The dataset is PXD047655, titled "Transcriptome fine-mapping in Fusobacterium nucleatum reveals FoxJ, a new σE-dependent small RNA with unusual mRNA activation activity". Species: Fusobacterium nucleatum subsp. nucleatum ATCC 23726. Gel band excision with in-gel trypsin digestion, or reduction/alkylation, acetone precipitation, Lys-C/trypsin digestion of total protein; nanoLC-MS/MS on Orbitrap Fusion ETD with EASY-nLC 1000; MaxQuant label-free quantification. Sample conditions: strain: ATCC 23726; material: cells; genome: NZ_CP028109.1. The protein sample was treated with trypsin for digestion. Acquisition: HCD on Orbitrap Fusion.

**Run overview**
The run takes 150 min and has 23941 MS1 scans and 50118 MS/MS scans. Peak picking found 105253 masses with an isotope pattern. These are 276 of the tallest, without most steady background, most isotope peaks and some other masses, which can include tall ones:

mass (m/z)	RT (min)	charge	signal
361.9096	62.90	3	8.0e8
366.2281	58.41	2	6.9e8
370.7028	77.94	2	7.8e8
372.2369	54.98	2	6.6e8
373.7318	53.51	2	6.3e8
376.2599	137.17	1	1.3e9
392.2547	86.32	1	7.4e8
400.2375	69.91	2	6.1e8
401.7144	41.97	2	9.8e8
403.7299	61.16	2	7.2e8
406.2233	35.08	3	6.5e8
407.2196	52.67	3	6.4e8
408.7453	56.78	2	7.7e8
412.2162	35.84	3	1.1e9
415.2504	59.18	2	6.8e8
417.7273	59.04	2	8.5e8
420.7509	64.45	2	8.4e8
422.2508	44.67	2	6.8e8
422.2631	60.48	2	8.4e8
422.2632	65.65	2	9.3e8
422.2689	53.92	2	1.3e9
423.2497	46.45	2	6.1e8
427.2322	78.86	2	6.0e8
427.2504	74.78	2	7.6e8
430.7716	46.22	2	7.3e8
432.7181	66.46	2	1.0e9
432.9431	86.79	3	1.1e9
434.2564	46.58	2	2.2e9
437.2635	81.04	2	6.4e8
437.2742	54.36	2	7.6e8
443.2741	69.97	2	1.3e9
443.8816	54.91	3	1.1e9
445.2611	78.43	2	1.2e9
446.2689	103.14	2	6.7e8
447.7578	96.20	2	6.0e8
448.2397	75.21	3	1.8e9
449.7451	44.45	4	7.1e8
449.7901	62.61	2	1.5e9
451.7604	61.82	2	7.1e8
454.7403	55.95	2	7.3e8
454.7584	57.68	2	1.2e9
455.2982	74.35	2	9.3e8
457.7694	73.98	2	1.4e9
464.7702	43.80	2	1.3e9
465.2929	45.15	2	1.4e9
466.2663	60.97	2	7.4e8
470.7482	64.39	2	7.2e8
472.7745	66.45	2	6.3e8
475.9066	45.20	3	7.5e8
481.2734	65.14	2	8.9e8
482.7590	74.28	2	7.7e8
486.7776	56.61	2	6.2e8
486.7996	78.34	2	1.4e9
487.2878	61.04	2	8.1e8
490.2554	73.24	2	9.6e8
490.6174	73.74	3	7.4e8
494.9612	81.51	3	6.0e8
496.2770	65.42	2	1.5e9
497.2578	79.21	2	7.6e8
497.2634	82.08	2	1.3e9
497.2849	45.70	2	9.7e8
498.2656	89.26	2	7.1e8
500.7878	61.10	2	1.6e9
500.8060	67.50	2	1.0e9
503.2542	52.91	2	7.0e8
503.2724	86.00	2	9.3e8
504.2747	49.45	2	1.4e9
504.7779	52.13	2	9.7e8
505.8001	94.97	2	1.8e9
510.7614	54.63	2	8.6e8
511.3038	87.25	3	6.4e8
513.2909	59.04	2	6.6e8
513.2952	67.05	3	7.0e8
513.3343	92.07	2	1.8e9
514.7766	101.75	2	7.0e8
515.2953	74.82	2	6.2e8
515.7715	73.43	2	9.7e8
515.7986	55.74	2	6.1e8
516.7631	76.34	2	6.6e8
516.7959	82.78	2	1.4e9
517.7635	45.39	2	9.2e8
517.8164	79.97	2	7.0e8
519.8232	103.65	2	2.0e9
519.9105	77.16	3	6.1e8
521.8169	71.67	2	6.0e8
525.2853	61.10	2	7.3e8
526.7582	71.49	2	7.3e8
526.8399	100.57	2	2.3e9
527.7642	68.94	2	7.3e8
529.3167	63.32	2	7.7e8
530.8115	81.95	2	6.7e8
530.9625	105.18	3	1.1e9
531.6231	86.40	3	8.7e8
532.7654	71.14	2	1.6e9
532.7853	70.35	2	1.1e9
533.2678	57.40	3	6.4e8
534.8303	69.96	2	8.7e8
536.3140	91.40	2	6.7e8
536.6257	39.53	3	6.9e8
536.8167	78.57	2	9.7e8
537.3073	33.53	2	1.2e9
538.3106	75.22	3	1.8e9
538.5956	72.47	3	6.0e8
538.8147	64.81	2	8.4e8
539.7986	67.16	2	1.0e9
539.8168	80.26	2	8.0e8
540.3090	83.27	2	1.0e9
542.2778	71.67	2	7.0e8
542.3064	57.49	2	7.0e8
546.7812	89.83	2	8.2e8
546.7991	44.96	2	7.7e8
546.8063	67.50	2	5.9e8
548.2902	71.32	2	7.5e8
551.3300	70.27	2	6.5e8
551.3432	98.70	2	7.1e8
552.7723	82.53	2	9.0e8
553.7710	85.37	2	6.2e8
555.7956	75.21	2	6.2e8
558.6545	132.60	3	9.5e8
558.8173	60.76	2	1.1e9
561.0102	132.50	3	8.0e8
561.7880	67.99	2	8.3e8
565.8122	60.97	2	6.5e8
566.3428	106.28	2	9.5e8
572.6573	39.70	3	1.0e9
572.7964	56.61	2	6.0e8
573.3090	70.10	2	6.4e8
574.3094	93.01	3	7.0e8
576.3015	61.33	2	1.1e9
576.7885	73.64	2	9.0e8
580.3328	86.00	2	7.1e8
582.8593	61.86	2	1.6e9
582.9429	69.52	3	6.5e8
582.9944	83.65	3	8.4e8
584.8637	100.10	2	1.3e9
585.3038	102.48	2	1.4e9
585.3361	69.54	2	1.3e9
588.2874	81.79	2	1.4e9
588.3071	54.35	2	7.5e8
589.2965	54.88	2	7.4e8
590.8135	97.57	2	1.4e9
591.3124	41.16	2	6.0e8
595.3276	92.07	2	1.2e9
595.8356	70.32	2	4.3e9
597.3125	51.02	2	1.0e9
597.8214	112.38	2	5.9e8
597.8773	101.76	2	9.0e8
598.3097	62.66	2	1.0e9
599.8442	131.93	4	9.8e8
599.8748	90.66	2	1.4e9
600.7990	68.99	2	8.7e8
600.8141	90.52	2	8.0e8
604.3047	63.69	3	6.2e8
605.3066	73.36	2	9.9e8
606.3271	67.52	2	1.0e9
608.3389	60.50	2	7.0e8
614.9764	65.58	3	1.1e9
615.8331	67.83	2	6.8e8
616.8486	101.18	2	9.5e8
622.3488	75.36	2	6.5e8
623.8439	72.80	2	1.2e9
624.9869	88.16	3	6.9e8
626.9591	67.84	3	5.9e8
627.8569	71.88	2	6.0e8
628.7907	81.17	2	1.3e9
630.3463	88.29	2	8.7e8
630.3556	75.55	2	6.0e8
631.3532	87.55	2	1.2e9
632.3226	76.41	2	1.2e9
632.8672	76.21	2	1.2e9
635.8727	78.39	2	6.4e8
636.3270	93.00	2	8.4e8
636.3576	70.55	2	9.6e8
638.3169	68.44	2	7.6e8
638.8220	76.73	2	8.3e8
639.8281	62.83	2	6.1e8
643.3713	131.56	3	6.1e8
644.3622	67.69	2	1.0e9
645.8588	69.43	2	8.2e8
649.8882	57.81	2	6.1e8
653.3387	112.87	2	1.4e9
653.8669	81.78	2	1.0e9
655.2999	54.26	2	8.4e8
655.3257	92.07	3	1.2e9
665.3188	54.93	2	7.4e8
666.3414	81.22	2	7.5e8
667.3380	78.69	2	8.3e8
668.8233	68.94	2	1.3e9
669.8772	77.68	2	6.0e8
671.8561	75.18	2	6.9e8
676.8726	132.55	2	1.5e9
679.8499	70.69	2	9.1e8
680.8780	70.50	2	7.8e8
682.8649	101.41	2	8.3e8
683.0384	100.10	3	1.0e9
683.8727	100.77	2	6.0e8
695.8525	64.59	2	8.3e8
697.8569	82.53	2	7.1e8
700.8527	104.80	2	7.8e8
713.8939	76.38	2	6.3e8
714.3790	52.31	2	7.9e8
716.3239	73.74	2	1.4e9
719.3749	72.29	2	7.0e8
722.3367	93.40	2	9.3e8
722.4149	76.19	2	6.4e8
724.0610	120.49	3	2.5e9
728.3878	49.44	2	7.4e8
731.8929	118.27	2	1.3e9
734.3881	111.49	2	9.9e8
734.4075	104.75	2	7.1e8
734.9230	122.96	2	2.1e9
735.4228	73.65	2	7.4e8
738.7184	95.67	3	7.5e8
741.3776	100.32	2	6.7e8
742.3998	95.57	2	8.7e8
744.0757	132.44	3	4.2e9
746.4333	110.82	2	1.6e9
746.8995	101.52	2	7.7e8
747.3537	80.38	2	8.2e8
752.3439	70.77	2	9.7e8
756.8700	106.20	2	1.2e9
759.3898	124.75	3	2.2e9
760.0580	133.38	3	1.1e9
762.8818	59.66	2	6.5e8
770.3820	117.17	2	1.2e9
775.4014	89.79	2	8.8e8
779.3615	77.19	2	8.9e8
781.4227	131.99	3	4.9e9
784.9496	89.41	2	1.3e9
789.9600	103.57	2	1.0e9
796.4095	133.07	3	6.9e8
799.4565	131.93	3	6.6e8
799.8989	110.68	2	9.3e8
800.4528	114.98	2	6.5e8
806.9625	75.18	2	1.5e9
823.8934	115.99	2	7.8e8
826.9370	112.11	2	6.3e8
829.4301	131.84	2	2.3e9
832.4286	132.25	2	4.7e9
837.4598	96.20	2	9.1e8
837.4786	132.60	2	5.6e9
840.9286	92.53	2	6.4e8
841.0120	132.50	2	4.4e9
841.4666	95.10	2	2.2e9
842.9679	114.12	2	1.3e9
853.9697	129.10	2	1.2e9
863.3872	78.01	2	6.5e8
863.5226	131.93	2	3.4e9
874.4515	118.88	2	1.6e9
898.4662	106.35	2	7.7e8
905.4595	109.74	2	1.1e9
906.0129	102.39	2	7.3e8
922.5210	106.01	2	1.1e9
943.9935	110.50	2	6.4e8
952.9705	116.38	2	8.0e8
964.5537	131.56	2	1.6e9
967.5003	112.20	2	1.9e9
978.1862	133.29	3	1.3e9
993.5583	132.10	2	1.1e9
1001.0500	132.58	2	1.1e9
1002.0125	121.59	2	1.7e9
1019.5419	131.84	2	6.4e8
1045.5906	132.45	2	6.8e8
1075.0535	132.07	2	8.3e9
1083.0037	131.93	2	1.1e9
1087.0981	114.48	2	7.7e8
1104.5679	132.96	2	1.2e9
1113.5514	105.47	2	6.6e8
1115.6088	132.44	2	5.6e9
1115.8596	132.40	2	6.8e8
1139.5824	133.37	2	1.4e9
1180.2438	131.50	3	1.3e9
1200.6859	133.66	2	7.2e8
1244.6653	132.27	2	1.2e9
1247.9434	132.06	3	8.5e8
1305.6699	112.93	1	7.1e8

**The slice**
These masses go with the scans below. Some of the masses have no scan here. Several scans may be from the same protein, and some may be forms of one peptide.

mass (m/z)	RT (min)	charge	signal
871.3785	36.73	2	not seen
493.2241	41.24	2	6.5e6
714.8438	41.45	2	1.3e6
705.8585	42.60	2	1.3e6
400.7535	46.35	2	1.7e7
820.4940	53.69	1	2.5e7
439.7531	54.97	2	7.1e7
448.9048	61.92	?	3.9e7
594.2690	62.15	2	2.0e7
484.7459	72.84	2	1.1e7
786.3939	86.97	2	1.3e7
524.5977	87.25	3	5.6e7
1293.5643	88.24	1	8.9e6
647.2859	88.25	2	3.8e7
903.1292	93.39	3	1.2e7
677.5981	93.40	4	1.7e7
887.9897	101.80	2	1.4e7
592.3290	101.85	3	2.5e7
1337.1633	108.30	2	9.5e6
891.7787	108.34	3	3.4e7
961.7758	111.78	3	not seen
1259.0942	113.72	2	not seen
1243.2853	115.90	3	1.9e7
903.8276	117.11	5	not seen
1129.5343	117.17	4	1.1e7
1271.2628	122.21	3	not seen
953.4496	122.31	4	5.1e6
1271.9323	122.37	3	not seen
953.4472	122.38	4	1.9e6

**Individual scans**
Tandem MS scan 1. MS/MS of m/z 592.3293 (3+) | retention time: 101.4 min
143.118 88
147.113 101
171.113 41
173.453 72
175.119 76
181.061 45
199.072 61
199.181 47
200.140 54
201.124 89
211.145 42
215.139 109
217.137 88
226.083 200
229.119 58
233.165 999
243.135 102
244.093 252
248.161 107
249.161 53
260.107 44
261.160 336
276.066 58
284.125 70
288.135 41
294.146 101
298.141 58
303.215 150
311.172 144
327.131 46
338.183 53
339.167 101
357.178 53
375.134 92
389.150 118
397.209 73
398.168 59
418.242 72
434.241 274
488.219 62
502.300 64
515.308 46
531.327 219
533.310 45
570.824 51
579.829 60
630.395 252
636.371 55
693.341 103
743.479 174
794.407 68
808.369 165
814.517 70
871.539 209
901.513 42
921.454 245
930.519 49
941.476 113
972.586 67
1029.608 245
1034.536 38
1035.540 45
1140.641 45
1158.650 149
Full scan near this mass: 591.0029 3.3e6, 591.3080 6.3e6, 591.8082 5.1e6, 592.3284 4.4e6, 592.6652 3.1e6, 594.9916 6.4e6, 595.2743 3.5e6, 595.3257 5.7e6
Ranking: {"ENIFLEGTGALVLDRK": "confident"}
Protein: Amidinotransferase (HMPREF0397_0388, D5RB03)
Marked peaks: b2 (244.093), y5 (630.395), y10 (1029.608), y4 (531.327), y8 (871.539), b2-18 (226.083), y6 (743.479), y2 (303.215), y11 (1158.650), b3-18 (339.167), y1 (147.113), y3 (418.242), y7 (814.517), y9 (972.586), y11^2 (579.829), y12^2 (636.371), b3 (357.178), y11-18^2 (570.824), y10^2 (515.308), y11-18 (1140.641)

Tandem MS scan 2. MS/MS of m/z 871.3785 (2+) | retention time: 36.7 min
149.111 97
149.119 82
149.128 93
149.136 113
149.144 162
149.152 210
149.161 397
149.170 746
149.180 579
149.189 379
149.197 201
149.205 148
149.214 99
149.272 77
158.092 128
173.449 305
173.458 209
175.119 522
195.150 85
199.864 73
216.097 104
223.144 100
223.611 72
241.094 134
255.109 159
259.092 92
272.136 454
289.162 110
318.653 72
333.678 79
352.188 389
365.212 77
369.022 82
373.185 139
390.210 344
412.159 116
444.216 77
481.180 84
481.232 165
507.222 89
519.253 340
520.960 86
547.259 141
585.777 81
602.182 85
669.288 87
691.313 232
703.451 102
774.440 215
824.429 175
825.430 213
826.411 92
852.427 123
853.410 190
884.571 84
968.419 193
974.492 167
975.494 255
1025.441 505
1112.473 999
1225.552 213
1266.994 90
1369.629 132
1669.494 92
Ranking: {"GGSGGGGSISGGGYGSGGGSGGR": "probable"}
Protein: Keratin, type II cytoskeletal 2 epidermal (KRT2, P35908, Homo sapiens) (or a close relative), a common contaminant
Marked peaks: y14 (1112.473), y1 (175.119), y13 (1025.441), y3-17 (272.136), y9 (691.313), y15 (1225.552), y12 (968.419), y7 (547.259), b4-18 (241.094), y1-17 (158.092), b7-18 (412.159), y3 (289.162)

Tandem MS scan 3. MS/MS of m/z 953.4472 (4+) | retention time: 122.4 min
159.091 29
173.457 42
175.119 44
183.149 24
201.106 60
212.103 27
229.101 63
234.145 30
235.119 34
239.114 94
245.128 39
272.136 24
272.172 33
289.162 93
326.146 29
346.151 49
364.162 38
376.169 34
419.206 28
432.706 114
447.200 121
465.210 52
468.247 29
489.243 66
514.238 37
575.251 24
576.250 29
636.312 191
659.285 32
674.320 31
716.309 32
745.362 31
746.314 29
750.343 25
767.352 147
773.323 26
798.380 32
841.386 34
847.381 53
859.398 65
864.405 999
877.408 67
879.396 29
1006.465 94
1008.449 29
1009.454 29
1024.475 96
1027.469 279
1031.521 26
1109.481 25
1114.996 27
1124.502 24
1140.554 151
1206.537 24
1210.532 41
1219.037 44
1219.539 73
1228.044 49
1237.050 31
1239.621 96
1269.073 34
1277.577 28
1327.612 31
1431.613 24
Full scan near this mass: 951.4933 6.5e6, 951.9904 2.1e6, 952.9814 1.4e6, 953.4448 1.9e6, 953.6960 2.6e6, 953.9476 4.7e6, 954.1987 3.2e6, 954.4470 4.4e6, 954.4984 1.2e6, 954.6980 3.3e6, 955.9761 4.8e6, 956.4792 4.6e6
Ranking: {"EPHTPDSIFPNNWFSTHYSNTVVLYPMFAENR": "probable"}
Protein: Amidinotransferase (HMPREF0397_0388, D5RB03)
Marked peaks: y7 (864.405), y8 (1027.469), y5 (636.312), y9 (1140.554), y6 (767.352), b4-18 (447.200), y7^2 (432.706), b9 (1024.475), y10 (1239.621), b9-18 (1006.465), int HT (239.114), y2 (289.162), b8 (877.408), y4 (489.243), int PM (229.101), int PM-28 (201.106), y7-17 (847.381), b4 (465.210), b3-18 (346.151), b21-18^2 (1228.044), y1 (175.119), int FP (245.128), b3 (364.162), y8^2 (514.238), int PMF (376.169), int PH (235.119), b6-18 (659.285), b23-17^2 (1327.612), b21^2 (1237.050), b7-18 (746.314), y8-18 (1009.454), int PMFAE (576.250), int PNN (326.146), imm W (159.091), b22-18^2 (1277.577), int PN (212.103), y2-17 (272.136)

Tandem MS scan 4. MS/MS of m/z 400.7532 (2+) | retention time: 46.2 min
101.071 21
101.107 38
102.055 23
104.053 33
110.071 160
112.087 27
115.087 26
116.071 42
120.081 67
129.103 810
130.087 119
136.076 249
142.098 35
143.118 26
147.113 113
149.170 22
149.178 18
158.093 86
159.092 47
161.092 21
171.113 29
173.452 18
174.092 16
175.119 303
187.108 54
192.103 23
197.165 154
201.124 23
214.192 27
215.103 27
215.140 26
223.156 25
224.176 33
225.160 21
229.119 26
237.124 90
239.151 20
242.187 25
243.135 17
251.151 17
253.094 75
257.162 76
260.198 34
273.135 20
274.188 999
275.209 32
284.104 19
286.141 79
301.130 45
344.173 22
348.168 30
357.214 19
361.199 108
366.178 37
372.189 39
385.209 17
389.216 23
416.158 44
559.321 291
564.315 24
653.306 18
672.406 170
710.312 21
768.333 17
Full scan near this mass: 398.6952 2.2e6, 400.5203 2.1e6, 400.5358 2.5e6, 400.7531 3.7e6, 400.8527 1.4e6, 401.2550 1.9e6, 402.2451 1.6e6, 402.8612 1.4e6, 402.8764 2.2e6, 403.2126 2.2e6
Ranking: {"KIGIDVR": "confident"}
Protein: Amidinotransferase (HMPREF0397_0388, D5RB03)
Marked peaks: y2 (274.188), y1 (175.119), y5 (559.321), y6 (672.406), y1-17 (158.093), int GID (286.141), y2-17 (257.162), int DV-28 (187.108), y3-17 (372.189), a1 (101.107), b2-18 (224.176), int IG (171.113), imm R-17 (112.087), int DV (215.103), a2 (214.192), int ID (229.119), int IG-28 (143.118), b2 (242.187), int ID-28 (201.124), y3 (389.216), b2-17 (225.160), int GIDV (385.209)

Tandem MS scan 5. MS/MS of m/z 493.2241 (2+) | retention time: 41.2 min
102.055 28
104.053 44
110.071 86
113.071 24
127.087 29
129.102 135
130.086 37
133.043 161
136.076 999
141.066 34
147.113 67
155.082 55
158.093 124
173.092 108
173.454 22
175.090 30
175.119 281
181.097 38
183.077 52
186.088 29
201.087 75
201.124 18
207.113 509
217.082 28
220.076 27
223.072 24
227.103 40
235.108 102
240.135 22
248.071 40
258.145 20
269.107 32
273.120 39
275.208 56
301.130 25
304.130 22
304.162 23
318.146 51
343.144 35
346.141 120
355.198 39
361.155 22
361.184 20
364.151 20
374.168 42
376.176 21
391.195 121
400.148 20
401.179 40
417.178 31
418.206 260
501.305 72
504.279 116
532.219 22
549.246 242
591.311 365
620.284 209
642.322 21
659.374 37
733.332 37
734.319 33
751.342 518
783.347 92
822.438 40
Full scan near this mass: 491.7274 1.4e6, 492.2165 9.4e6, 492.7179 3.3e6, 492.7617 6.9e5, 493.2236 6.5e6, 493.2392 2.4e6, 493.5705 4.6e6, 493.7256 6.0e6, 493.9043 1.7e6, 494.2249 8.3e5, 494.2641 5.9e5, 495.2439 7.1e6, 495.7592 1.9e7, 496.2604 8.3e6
Ranking: {"AYC(cam)SLSER": "confident"}
Protein: Amidinotransferase (HMPREF0397_0388, D5RB03)
Marked peaks: imm Y (136.076), y6 (751.342), a2 (207.113), y5 (591.311), y1 (175.119), imm C(cam) (133.043), y1-17 (158.093), y3 (391.195), y4 (504.279), b2 (235.108), y3-17 (374.168), int C(cam)S (248.071), y6-18 (733.332), int C(cam)SL-18 (343.144), y6-17 (734.319), int SE (217.082), imm E (102.055), int C(cam)S-28 (220.076), y2 (304.162), int C(cam)SL (361.155), y6^2 (376.176), int SL (201.124)
Another precursor seems to contribute: EAYAMGADR/2 at m/z 492.22, with b2 (201.087), y3 (361.184), b3 (364.151), y4 (418.206), y5 (549.246), y6 (620.284), y7 (783.347)

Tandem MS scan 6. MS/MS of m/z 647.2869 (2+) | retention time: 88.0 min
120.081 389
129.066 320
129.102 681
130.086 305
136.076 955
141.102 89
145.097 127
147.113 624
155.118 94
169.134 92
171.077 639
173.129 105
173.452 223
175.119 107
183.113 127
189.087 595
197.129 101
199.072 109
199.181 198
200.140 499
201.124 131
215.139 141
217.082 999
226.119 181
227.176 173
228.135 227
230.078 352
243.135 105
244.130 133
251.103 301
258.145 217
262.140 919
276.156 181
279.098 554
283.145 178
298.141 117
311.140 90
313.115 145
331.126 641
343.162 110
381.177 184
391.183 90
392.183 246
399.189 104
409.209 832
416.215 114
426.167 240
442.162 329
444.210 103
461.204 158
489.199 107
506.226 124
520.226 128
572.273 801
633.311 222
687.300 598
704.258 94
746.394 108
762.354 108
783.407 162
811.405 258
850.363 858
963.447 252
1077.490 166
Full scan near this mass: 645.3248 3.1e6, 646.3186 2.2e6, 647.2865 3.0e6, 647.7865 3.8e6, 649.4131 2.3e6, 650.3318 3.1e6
Ranking: {"TDNLYDYFDK": "confident"}
Protein: Amidinotransferase (HMPREF0397_0388, D5RB03)
Marked peaks: b2 (217.082), imm Y (136.076), y2 (262.140), y6 (850.363), y3 (409.209), y4 (572.273), y1-18 (129.102), b3 (331.126), y1 (147.113), y5 (687.300), a2 (189.087), int YD (279.098), int NL-28 (200.140), imm F (120.081), int DN (230.078), int YDY (442.162), y1-17 (130.086), int YD-28 (251.103), y7 (963.447), y3-17 (392.183), int DYF (426.167), int NL (228.135), int YF-28 (283.145), y8 (1077.490), b3-18 (313.115), y2-18 (244.130), int DNLY (506.226), a4 (416.215), int DNL (343.162), b2-18 (199.072), b4 (444.210), int YF (311.140)

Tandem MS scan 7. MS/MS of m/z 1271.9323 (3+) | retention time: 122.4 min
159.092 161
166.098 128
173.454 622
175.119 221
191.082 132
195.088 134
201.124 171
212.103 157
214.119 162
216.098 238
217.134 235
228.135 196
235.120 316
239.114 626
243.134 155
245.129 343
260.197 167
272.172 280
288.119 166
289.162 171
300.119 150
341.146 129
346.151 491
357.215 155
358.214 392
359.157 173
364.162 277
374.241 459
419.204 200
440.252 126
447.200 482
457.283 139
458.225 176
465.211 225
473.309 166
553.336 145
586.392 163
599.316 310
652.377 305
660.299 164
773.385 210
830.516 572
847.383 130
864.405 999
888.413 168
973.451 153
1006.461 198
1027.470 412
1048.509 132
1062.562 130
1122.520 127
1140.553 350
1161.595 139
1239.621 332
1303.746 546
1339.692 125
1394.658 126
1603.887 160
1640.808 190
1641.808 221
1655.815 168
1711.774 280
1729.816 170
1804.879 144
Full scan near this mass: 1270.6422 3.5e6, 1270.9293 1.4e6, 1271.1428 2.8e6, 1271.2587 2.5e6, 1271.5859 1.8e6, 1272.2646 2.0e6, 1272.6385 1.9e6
Ranking: {"EPHTPDSIFPNNWFSTHYSN(deam)TVVLYPMFAENR selected as M+2": "possible", "EPHTPDSIFPNNWFSTHYSNTVVLYPMFAENR selected as M+3": "unlikely", "EPHTPDSIFPN(deam)NWFSTHYSNTVVLYPMFAENR selected as M+2": "unlikely", "EPHTPDSIFPNN(deam)WFSTHYSNTVVLYPMFAENR selected as M+2": "unlikely"}
The extra dalton could be deamidation or an isotope peak.
Protein: Amidinotransferase (HMPREF0397_0388, D5RB03)
Marked peaks, assuming the first: y7 (864.405), b3-18 (346.151), b4-18 (447.200), y8 (1027.470), int IFP (358.214), y9 (1140.553), y10 (1239.621), b3 (364.162), b4 (465.211), y1 (175.119), y14 (1641.808), b9-18 (1006.461), y2 (289.162), imm W (159.092), int PDS (300.119), y7-17 (847.383), y23^2 (1394.658)

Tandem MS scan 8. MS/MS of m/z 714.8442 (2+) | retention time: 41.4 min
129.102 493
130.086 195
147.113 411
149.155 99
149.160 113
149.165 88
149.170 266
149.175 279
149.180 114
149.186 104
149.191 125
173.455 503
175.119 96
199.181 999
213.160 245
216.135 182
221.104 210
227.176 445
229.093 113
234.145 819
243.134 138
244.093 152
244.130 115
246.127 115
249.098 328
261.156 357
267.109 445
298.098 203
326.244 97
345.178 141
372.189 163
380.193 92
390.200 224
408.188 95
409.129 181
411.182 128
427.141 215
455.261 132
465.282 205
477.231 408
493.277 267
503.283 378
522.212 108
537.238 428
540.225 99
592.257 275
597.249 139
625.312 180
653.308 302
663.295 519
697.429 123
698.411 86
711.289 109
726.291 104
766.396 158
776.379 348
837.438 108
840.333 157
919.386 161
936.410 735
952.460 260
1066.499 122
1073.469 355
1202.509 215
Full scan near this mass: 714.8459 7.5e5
Ranking: {"LIEHC(cam)IADNESK": "confident"}
Protein: HDIG domain protein (HMPREF0397_0394, D5RB09)
Marked peaks: a2 (199.181), y2 (234.145), y8 (936.410), y6 (663.295), y1-18 (129.102), b2 (227.176), int EH (267.109), y9^2 (537.238), y1 (147.113), y4 (477.231), y9 (1073.469), y7 (776.379), int EH-18 (249.098), b5 (653.308), y5 (592.257), b4 (493.277), b8 (952.460), y10 (1202.509), int EHC(cam) (427.141), a4 (465.282), int HC(cam) (298.098), y1-17 (130.086), y2-18 (216.135), int EHC(cam)-18 (409.129), a5 (625.312), y8-17 (919.386), b6 (766.396), int NE (244.093), y3-18 (345.178), int IE (243.134), int HC(cam)I (411.182), b9 (1066.499), int IEHC(cam) (540.225), int IEH (380.193)

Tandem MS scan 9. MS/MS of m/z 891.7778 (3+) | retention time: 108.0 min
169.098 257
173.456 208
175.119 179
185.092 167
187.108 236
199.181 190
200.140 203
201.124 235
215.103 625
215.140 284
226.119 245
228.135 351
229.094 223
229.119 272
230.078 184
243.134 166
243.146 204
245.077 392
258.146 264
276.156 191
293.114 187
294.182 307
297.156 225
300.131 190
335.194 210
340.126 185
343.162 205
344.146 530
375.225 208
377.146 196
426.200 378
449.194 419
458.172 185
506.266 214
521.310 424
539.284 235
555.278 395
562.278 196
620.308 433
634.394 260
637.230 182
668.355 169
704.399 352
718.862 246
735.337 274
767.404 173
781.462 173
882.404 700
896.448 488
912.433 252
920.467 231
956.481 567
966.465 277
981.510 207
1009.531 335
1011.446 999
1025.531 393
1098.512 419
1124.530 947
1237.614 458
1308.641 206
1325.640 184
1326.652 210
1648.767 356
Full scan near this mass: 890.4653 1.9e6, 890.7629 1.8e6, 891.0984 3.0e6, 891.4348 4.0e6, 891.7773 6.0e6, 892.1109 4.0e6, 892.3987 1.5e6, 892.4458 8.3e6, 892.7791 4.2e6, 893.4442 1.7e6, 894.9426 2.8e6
Ranking: {"LDNKPAQEIQNNALIEFDNMVEK": "confident"}
Protein: Amidinotransferase (HMPREF0397_0388, D5RB03)
Marked peaks: y8 (1011.446), y9 (1124.530), y7 (882.404), b8 (896.448), y10 (1237.614), y5 (620.308), int PAQE (426.200), b9 (1009.531), y6 (735.337), b2 (229.119), y2-18 (258.146), b13^2 (718.862), a2 (201.124), int PAQEI (539.284), int PAQ (297.156), y4 (506.266), y3 (375.225), b3 (343.162), int FDN (377.146), y2 (276.156), int NNA (300.131), b7 (767.404)

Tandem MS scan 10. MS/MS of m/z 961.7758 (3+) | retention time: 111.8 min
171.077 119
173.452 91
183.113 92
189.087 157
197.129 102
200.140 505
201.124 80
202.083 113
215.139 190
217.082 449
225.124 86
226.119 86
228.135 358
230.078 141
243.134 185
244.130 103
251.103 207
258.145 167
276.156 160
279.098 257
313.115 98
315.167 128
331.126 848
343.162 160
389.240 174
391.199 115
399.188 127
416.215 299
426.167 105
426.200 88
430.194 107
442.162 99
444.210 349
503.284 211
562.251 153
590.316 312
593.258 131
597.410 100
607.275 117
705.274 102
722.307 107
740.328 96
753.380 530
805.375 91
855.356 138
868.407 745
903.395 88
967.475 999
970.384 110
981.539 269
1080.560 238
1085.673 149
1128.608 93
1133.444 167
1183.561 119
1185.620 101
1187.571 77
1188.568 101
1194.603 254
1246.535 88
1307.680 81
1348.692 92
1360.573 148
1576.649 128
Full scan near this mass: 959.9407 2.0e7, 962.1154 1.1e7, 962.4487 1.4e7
Compared with scan 6, this peptide measures about 1589.75 Da heavier. Recurring here: that scan's b2, b3 and b4.
Ranking: {"TDNLYDYFDKADDLNIVDYSNLEK": "confident"}
Protein: Amidinotransferase (HMPREF0397_0388, D5RB03)
Marked peaks: y8 (967.475), b3 (331.126), y7 (868.407), y6 (753.380), int KA (200.140), b2 (217.082), int NL (228.135), b4 (444.210), y5 (590.316), a4 (416.215), int YD (279.098), y10 (1194.603), y9 (1080.560), y4 (503.284), int YS (251.103), int LE-28 (215.139), int LE (243.134), y3 (389.240), y2-18 (258.145), int DNL (343.162), y2 (276.156), a2 (189.087), int DN (230.078), int DKA (315.167), b13 (1576.649), b5 (607.275), int NLY (391.199), int SN (202.083), int DKAD (430.194), b6 (722.307), int DYF (426.167), int DK (244.130), b6-17 (705.274), int YDY (442.162), b3-18 (313.115), b4-18 (426.200), int LE-18 (225.124), y11 (1307.680)

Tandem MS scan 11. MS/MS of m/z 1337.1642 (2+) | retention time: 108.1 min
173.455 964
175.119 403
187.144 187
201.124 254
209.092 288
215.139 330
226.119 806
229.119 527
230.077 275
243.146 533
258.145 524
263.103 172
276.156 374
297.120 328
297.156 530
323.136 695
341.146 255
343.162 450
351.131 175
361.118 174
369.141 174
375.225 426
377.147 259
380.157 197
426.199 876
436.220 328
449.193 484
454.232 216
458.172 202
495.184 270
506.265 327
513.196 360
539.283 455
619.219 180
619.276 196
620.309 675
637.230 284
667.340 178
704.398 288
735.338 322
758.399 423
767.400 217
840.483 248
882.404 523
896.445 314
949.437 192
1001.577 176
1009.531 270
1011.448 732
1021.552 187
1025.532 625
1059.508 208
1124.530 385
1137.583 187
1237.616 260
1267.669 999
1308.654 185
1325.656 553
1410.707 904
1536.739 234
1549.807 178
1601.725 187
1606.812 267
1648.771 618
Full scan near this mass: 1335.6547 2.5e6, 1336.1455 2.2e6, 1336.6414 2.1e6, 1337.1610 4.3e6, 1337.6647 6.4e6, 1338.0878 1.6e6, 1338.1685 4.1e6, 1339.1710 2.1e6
The same neutral mass as scan 9, in a different charge state and at about the same time. Shared peaks include that scan's y3, y4, y5, y6, y7, y8, y9 and y10.
Ranking: {"LDNKPAQEIQNNALIEFDNMVEK": "confident"}
Protein: Amidinotransferase (HMPREF0397_0388, D5RB03)
Marked peaks: int PAQE (426.199), y8 (1011.448), y5 (620.309), int PAQ (297.156), b2 (229.119), y2-18 (258.145), y7 (882.404), int PAQEI (539.283), b3 (343.162), y3 (375.225), y9 (1124.530), y2 (276.156), y4 (506.265), y6 (735.338), b8 (896.445), b9 (1009.531), y10 (1237.616), int FDN (377.147), a2 (201.124), y13 (1536.739), b7 (767.400), b4-17 (454.232), b10 (1137.583), y11 (1308.654), int PAQEIQ (667.340), b14 (1549.807), int DNM (361.118)

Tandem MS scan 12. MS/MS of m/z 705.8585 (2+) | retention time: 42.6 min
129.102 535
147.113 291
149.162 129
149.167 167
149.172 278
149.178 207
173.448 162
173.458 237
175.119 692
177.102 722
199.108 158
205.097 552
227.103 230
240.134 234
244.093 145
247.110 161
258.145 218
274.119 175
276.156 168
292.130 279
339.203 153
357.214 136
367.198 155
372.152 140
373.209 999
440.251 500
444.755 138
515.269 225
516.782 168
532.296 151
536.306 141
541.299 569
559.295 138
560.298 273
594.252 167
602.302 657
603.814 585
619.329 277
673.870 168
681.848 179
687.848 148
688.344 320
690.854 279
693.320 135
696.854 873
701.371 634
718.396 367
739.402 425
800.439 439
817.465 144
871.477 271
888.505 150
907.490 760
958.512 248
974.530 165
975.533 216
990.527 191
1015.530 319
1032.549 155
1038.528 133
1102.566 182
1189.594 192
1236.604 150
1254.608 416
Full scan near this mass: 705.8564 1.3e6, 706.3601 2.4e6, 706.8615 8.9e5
Ranking: {"GFSSGSAVVSGGSRR": "confident"}
Protein: Keratin, type II cytoskeletal 2 epidermal (KRT2, P35908, Homo sapiens) (or a close relative), a common contaminant
Marked peaks: precursor-18^2 (696.854), a2 (177.102), y1 (175.119), y6-17 (602.302), y7-17 (701.371), y13^2 (603.814), b2 (205.097), y8-17 (800.439), y7 (718.396), y11-17 (1015.530), b3 (292.130), y6 (619.329), y12^2 (560.298), y9-17 (871.477), y10-17 (958.512), y5-17 (515.269), y10 (975.533), y13-17 (1189.594), y12-17 (1102.566), b3-18 (274.119), y11^2 (516.782), b7 (594.252), y11 (1032.549), y5 (532.296), y9 (888.505), b14 (1236.604), y8 (817.465), y9^2 (444.755), b8 (693.320)
Another precursor seems to contribute: KEVM(ox)PAPTPAPEK/2 at m/z 705.87, with y1 (147.113), b2 (258.145), y2 (276.156), b3 (357.214), y3 (373.209), y5 (541.299), y7 (739.402), y9 (907.490), b10 (1038.528)

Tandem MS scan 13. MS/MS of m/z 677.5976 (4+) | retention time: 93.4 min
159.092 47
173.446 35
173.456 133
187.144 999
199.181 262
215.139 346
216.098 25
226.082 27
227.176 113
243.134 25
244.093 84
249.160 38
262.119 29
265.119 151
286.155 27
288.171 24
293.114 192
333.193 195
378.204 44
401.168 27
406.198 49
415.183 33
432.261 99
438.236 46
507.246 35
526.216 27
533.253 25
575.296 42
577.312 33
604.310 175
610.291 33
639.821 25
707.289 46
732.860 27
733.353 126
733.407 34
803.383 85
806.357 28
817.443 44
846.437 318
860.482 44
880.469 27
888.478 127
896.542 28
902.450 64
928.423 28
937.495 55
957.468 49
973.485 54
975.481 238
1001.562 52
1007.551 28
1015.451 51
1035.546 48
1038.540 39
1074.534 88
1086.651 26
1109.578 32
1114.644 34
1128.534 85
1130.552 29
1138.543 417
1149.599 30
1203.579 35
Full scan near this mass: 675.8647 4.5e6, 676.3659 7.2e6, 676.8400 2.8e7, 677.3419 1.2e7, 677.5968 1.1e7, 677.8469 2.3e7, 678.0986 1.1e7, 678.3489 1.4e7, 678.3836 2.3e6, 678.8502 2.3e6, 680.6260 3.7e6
Ranking: {"ILMVRPVSFAFNEETAVNNHYQK": "probable"}
Protein: Amidinotransferase (HMPREF0397_0388, D5RB03)
Marked peaks: a2 (199.181), b2 (227.176), y9 (1074.534), y6 (803.383), y7 (902.450), y8 (973.485), y3 (438.236), y4 (575.296), y10 (1203.579), b10 (1114.644), b8 (896.542), a10 (1086.651)
Another precursor seems to contribute: TLYELEGDVWK/2 at m/z 676.84, with b2 (215.139), y2 (333.193), b3 (378.204), y3 (432.261), b4 (507.246), y5 (604.310), y6 (733.353), y7 (846.437), y8 (975.481), y9 (1138.543)

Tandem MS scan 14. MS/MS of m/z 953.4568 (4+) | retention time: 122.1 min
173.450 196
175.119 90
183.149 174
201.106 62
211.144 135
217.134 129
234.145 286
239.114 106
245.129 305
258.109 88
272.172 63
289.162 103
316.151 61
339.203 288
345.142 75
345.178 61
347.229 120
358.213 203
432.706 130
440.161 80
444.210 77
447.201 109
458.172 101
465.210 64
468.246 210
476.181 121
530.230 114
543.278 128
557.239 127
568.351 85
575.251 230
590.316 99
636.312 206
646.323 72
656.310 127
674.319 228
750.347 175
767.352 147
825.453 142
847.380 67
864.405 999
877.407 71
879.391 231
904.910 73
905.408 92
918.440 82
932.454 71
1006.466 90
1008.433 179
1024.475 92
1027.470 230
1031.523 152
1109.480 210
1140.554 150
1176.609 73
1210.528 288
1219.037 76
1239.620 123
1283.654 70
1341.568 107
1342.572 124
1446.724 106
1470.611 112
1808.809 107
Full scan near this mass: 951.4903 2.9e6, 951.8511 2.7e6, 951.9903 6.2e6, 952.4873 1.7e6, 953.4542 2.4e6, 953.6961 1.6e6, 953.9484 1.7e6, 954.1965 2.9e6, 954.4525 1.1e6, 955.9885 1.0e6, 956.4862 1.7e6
Same precursor as scan 3 and at about the same time. Recurring here: scan 3's y2, y5, y6, y7, y7^2, y8, y9 and y10.
Ranking: {"EPHTPDSIFPNNWFSTHYSNTVVLYPMFAENR": "probable"}
Protein: Amidinotransferase (HMPREF0397_0388, D5RB03)
Marked peaks: y7 (864.405), y8 (1027.470), y5 (636.312), int IFP (358.213), y9 (1140.554), y6 (767.352), y7^2 (432.706), y10 (1239.620), b4-18 (447.201), y2 (289.162), b9 (1024.475), b9-18 (1006.466), y1 (175.119), b8 (877.407), y7-17 (847.380), b4 (465.210), int DSI (316.151)

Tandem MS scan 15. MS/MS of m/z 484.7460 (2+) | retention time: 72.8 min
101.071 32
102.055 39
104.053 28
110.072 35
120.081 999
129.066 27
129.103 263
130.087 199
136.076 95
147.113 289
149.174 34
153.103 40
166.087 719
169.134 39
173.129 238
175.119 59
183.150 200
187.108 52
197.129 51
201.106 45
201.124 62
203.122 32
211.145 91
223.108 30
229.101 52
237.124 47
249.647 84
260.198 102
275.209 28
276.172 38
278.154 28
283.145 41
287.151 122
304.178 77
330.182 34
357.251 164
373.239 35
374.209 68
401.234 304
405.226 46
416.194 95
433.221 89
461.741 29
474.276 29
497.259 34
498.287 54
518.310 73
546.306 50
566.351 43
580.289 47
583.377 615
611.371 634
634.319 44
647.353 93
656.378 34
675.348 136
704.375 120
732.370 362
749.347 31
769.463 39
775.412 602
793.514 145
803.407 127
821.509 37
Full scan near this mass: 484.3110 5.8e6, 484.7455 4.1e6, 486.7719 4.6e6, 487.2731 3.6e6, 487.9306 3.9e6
Ranking: {"FREIEGAF": "confident"}
Protein: RNA methyltransferase, TrmH family (HMPREF0397_1551, D5REB6)
Marked peaks: imm F (120.081), y1 (166.087), a7 (775.412), b6 (732.370), b5 (675.348), b7 (803.407), b2-17 (287.151), a6 (704.375), b3-17 (416.194), a5 (647.353), b3 (433.221), b2 (304.178), a4 (518.310), b4 (546.306), y2 (237.124), a3 (405.226), imm E (102.055)
Another precursor seems to contribute: RMLPIPLK/2 at m/z 484.31, with y1 (147.113), y2 (260.198), y3 (357.251), b3 (401.234), b4 (498.287), b5 (611.371), b7 (821.509)

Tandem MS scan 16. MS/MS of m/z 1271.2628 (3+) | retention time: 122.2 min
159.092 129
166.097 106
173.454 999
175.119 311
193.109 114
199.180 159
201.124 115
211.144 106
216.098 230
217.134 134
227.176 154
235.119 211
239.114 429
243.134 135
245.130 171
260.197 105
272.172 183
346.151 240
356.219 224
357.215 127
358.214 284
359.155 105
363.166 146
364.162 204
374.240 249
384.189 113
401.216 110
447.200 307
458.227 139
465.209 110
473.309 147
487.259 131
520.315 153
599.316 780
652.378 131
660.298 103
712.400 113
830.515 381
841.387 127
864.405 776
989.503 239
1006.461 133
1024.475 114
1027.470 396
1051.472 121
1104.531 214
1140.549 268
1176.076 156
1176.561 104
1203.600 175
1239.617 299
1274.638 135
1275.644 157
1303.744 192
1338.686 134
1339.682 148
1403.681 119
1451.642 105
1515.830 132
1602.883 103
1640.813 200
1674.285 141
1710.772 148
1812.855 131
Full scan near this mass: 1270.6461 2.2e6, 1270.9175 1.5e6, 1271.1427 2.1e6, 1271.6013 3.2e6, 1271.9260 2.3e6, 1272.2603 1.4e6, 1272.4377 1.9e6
Ranking: {"EPHTPDSIFPNNWFSTHYSNTVVLYPMFAENR selected as M+1": "possible", "EPHTPDSIFPN(deam)NWFSTHYSNTVVLYPMFAENR": "unlikely", "EPHTPDSIFPNN(deam)WFSTHYSNTVVLYPMFAENR": "unlikely"}
The extra dalton could be deamidation or an isotope peak.
Protein: Amidinotransferase (HMPREF0397_0388, D5RB03)
Marked peaks, assuming the first: y7 (864.405), y8 (1027.470), y1 (175.119), b4-18 (447.200), y10 (1239.617), int IFP (358.214), y9 (1140.549), b3-18 (346.151), b3 (364.162), y14 (1640.813), y11 13C (1339.682), y11 (1338.686), b9-18 (1006.461), imm W (159.092), b9 (1024.475), b4 (465.209)

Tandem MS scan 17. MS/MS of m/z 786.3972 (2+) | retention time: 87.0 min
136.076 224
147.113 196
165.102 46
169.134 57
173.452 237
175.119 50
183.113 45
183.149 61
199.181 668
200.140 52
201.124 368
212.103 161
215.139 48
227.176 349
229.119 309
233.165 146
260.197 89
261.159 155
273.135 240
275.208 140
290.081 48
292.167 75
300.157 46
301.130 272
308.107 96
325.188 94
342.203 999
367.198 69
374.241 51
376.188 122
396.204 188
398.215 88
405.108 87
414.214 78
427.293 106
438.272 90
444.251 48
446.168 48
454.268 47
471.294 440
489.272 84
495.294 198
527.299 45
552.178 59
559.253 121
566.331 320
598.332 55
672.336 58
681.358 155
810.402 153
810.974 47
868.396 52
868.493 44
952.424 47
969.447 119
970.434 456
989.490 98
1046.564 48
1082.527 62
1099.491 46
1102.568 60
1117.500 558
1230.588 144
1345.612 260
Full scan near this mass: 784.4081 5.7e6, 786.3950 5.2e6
Ranking: {"LLDIFC(cam)EDAGYKK": "probable"}
Protein: Amidinotransferase (HMPREF0397_0388, D5RB03)
Marked peaks: b3 (342.203), a2 (199.181), y9 (1117.500), y8 (970.434), int LD-28 (201.124), b2 (227.176), y5 (566.331), int LD (229.119), y11 (1345.612), imm Y (136.076), y4 (495.294), y1 (147.113), y6 (681.358), int IF (261.159), y7 (810.402), int IF-28 (233.165), y10 (1230.588), y2 (275.208), int DIF (376.188), y9^2 (559.253), int FC(cam) (308.107), y3 (438.272), int C(cam)ED (405.108), int LDIF (489.272), int YK (292.167), int FC(cam)ED (552.178), int C(cam)E (290.081), y8-18 (952.424), y9-18 (1099.491)

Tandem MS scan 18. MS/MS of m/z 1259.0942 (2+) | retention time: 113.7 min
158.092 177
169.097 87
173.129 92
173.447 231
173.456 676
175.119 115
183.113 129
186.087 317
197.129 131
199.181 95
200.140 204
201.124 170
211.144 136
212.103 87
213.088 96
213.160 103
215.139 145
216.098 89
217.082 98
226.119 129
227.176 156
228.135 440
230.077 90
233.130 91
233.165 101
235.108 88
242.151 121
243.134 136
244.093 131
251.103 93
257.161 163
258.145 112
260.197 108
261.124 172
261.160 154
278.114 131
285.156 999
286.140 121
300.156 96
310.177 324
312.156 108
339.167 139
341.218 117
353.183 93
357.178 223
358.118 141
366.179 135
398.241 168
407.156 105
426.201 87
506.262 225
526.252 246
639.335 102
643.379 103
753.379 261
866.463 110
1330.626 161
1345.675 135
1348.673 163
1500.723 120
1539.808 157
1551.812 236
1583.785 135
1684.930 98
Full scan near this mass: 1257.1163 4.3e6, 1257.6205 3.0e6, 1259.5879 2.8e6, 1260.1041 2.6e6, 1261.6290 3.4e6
Ranking: {"NAVIFGNEGN(deam)GISDDFINITDYK": "likely", "NAVIFGN(deam)EGNGISDDFINITDYK": "unlikely"}
Protein: RNA methyltransferase, TrmH family (HMPREF0397_1551, D5REB6)
Marked peaks, assuming the first: b3 (285.156), y2 (310.177), b2 (186.087), y6 (753.379), y4 (526.252), a2 (158.092), b4 (398.241), a3 (257.161), y11 (1330.626), int N(deam)GI (286.140), y13 (1500.723), int INI (341.218), int GIS (258.145), y7 (866.463), y5 (639.335), int GN(deam)G (230.077)

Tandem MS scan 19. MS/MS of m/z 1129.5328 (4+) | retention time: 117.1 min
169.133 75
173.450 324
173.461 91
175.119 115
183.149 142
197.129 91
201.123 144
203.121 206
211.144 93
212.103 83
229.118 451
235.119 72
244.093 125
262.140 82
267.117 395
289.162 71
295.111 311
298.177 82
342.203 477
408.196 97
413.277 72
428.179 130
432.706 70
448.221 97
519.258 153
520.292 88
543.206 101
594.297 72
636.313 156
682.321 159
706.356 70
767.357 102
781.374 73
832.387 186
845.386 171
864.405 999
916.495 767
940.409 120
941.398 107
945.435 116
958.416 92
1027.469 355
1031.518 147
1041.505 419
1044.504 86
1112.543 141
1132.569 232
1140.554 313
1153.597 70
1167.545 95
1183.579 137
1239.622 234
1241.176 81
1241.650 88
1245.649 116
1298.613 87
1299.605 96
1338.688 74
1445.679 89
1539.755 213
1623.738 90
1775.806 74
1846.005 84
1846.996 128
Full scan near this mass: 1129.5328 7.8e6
Ranking: {"VMQDTKEPHTPDSIFPNNWFSTHYSNTVVLYPMFAENR selected as M+2": "likely", "VMQDTKEPHTPDSIFPN(deam)NWFSTHYSNTVVLYPMFAENR selected as M+1": "unlikely", "VMQDTKEPHTPDSIFPNN(deam)WFSTHYSNTVVLYPMFAENR selected as M+1": "unlikely", "VMQDTKEPHTPDSIFPNNWFSTHYSN(deam)TVVLYPMFAENR selected as M+1": "unlikely"}
The extra dalton could be deamidation or an isotope peak.
Protein: Amidinotransferase (HMPREF0397_0388, D5RB03)
Marked peaks, assuming the first: y7 (864.405), y8 (1027.469), y9 (1140.554), y10 (1239.622), a2 (203.121), b7 (832.387), y5 (636.313), y1 (175.119), y6 (767.357), b10 (1167.545), y11 (1338.688), b14-18^2 (781.374), int TVVL (413.277), y2 (289.162), y7^2 (432.706)

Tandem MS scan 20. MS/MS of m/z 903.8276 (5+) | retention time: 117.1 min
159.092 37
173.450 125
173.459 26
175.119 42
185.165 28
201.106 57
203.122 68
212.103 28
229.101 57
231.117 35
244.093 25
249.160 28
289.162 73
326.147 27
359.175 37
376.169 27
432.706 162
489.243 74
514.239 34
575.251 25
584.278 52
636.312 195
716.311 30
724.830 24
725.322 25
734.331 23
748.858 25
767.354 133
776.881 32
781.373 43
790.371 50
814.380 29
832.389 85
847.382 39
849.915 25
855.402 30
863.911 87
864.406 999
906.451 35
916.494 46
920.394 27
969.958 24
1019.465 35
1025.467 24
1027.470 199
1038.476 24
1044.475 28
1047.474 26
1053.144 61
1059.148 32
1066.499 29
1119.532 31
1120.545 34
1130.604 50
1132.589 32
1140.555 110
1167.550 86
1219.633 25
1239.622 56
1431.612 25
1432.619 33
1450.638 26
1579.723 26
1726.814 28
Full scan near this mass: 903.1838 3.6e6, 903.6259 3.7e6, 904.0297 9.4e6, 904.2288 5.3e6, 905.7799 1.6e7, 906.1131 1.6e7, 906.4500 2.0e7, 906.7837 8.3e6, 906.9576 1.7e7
Ranking: {"VMQDTKEPHTPDSIFPNNWFSTHYSNTVVLYPMFAENR selected as M+2": "likely", "VMQDTKEPHTPDSIFPNNWFSTHYSN(deam)TVVLYPMFAENR selected as M+1": "unlikely", "VMQDTKEPHTPDSIFPN(deam)NWFSTHYSNTVVLYPMFAENR selected as M+1": "unlikely"}
The extra dalton could be deamidation or an isotope peak.
Protein: Amidinotransferase (HMPREF0397_0388, D5RB03)
Marked peaks, assuming the first: y7 (864.406), y8 (1027.470), y5 (636.312), y7^2 (432.706), y6 (767.354), y9 (1140.555), b15^2 (863.911), b10 (1167.550), b7 (832.389), y4 (489.243), y2 (289.162), a2 (203.122), int PM-28 (201.106), int PM (229.101), y10 (1239.622), b10^2 (584.278), b14^2 (790.371), b14-18^2 (781.373), y1 (175.119), y7-17 (847.382), b3 (359.175), imm W (159.092), b2 (231.117), y8^2 (514.239), b27^3 (1059.148), b15-17^2 (855.402), b7-18 (814.380), b9 (1066.499), int PN (212.103), b15 (1726.814), int PNN (326.147), int PMF (376.169), b13-17^2 (725.322), int QD (244.093), b5 (575.251), b13-18^2 (724.830), b26^3 (1025.467)

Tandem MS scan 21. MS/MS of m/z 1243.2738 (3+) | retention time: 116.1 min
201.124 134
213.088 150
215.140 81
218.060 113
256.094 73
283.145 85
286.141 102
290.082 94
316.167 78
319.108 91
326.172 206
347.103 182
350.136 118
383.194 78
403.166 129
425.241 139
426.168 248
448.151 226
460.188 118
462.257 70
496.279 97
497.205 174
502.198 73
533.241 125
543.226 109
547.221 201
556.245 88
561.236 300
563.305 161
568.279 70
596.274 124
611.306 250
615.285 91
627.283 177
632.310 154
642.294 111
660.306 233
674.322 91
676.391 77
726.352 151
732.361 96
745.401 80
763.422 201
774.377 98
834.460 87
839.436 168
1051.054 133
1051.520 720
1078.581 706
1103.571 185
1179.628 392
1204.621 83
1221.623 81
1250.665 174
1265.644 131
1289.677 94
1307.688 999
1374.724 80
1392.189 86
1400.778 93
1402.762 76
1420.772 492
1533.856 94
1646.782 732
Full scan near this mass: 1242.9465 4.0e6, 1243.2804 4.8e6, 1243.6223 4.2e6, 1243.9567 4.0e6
Ranking: no confident match

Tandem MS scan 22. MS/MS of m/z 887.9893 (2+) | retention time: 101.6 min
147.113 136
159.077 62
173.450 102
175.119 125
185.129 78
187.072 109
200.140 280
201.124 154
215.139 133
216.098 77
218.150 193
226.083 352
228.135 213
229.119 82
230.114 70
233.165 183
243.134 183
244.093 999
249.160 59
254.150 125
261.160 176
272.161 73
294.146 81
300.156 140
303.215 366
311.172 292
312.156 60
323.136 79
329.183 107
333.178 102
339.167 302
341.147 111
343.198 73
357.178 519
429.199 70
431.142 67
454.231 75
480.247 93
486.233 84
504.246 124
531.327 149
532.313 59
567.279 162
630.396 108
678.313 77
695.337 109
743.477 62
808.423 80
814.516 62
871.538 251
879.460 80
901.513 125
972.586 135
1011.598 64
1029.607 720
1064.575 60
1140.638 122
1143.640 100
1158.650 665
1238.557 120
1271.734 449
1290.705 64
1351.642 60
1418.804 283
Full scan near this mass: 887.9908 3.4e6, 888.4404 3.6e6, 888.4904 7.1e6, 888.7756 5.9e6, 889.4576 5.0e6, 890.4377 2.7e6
The same neutral mass as scan 1, in a different charge state and at about the same time. The peaks in common include scan 1's y4, y5, y6, y7, y8, y9, y10 and y11.
Ranking: {"ENIFLEGTGALVLDRK": "confident"}
Protein: Amidinotransferase (HMPREF0397_0388, D5RB03)
Marked peaks: b2 (244.093), y10 (1029.607), y11 (1158.650), b3 (357.178), y12 (1271.734), y2 (303.215), b2-18 (226.083), b3-18 (339.167), y13 (1418.804), int NI-28 (200.140), y8 (871.538), int NI (228.135), int LE (243.134), int IF-28 (233.165), int IF (261.160), int LD-28 (201.124), y4 (531.327), y1 (147.113), y9 (972.586), int LE-28 (215.139), b4 (504.246), y11-18 (1140.638), y5 (630.396), a3 (329.183), b4-18 (486.233), int LD (229.119), int AL (185.129), a2 (216.098), int TGAL (343.198), int TGA (230.114), y10-18 (1011.598), int GT (159.077), y6 (743.477), y7 (814.516)
Another precursor seems to contribute: ADIEAGTLALNDKIDEDAIQSFDAK/3 at m/z 888.44, with b2 (187.072), y2 (218.150), b3 (300.156), y3 (333.178), b4 (429.199), y4 (480.247), y5 (567.279), y6 (695.337), y7 (808.423), y8 (879.460), y11 (1238.557), y12 (1351.642)

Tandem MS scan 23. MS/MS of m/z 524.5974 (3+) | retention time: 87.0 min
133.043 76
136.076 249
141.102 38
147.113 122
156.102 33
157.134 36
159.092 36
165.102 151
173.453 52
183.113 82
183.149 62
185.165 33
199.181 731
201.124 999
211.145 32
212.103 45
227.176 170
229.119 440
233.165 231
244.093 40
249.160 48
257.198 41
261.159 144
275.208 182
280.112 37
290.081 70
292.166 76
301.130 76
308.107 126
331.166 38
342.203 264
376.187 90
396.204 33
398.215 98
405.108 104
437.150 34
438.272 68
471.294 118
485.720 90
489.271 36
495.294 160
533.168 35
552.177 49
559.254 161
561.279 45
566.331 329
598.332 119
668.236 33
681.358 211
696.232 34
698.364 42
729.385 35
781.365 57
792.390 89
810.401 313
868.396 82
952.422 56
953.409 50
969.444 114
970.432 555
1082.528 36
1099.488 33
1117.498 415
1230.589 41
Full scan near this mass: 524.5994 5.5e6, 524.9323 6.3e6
Same neutral mass as scan 17, at another charge and at about the same time. Shared peaks include scan 17's y4, y5, y6, y7, y8, y9, y9^2 and y10.
Ranking: {"LLDIFC(cam)EDAGYKK": "confident"}
Protein: Amidinotransferase (HMPREF0397_0388, D5RB03)
Marked peaks: int LD-28 (201.124), a2 (199.181), y8 (970.432), int LD (229.119), y9 (1117.498), y5 (566.331), y7 (810.401), b3 (342.203), imm Y (136.076), int IF-28 (233.165), y6 (681.358), y2 (275.208), b2 (227.176), y9^2 (559.254), y4 (495.294), int IF (261.159), int FC(cam) (308.107), y1 (147.113), int C(cam)ED (405.108), y8^2 (485.720), int DIF (376.187), y7-18 (792.390), int YK (292.166), imm C(cam) (133.043), int C(cam)E (290.081), y3 (438.272), y8-18 (952.422), y8-17 (953.409), int FC(cam)ED (552.177), y2-18 (257.198), y10 (1230.589), int DAG (244.093), int FC(cam)-28 (280.112), int LDIF (489.271), int FC(cam)E (437.150), y9-18 (1099.488)

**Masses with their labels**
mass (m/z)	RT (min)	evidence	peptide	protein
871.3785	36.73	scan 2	GGSGGGGSISGGGYGSGGGSGGR	KRT2 of Homo sapiens (or a close relative), a contaminant
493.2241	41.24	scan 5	AYC(cam)SLSER	Amidinotransferase (D5RB03)
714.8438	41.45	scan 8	LIEHC(cam)IADNESK	HDIG domain protein (D5RB09)
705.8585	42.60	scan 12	GFSSGSAVVSGGSRR	KRT2 of Homo sapiens (or a close relative), a contaminant
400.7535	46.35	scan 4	KIGIDVR	Amidinotransferase (D5RB03)
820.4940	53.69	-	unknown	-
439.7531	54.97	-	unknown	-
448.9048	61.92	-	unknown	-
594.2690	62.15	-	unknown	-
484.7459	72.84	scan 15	FREIEGAF	RNA methyltransferase, TrmH family (D5REB6)
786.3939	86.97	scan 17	LLDIFC(cam)EDAGYKK	Amidinotransferase (D5RB03)
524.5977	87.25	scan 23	LLDIFC(cam)EDAGYKK	Amidinotransferase (D5RB03)
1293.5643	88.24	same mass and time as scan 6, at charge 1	TDNLYDYFDK	Amidinotransferase (D5RB03)
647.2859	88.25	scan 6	TDNLYDYFDK	Amidinotransferase (D5RB03)
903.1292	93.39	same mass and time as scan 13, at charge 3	ILMVRPVSFAFNEETAVNNHYQK	Amidinotransferase (D5RB03)
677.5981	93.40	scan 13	ILMVRPVSFAFNEETAVNNHYQK	Amidinotransferase (D5RB03)
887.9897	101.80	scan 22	ENIFLEGTGALVLDRK	Amidinotransferase (D5RB03)
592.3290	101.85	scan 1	ENIFLEGTGALVLDRK	Amidinotransferase (D5RB03)
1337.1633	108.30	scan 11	LDNKPAQEIQNNALIEFDNMVEK	Amidinotransferase (D5RB03)
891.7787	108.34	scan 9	LDNKPAQEIQNNALIEFDNMVEK	Amidinotransferase (D5RB03)
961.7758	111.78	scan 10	TDNLYDYFDKADDLNIVDYSNLEK	Amidinotransferase (D5RB03)
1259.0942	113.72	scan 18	NAVIFGNEGN(deam)GISDDFINITDYK (uncertain)	RNA methyltransferase, TrmH family (D5REB6)
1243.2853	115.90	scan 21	unknown	-
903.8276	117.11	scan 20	VMQDTKEPHTPDSIFPNNWFSTHYSNTVVLYPMFAENR selected as M+2 (uncertain)	Amidinotransferase (D5RB03)
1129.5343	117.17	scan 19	VMQDTKEPHTPDSIFPNNWFSTHYSNTVVLYPMFAENR selected as M+2 (uncertain)	Amidinotransferase (D5RB03)
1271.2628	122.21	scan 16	EPHTPDSIFPNNWFSTHYSNTVVLYPMFAENR selected as M+1 (uncertain)	Amidinotransferase (D5RB03)
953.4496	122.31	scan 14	EPHTPDSIFPNNWFSTHYSNTVVLYPMFAENR	Amidinotransferase (D5RB03)
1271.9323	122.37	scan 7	EPHTPDSIFPNNWFSTHYSN(deam)TVVLYPMFAENR selected as M+2 (uncertain)	Amidinotransferase (D5RB03)
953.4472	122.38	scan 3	EPHTPDSIFPNNWFSTHYSNTVVLYPMFAENR	Amidinotransferase (D5RB03)

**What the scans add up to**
- Scans 1, 3, 4, 5, 6, 7, 9, 10, 11, 13, 14, 16, 17, 19, 20, 22 and 23: 10 peptides of Amidinotransferase (HMPREF0397_0388, D5RB03). These scans cover residues 13-58, 61-105, 110-149, 153-160 and 165-177 of its 310 residues.
- Scans 2 and 12: 2 peptides of Keratin, type II cytoskeletal 2 epidermal (KRT2, P35908, Homo sapiens), a common contaminant. These scans cover residues 21-35 and 550-572 of its 639 residues.
- Scans 15 and 18: 2 peptides of RNA methyltransferase, TrmH family (HMPREF0397_1551, D5REB6). These scans cover residues 202-224 and 249-256 of its 256 residues.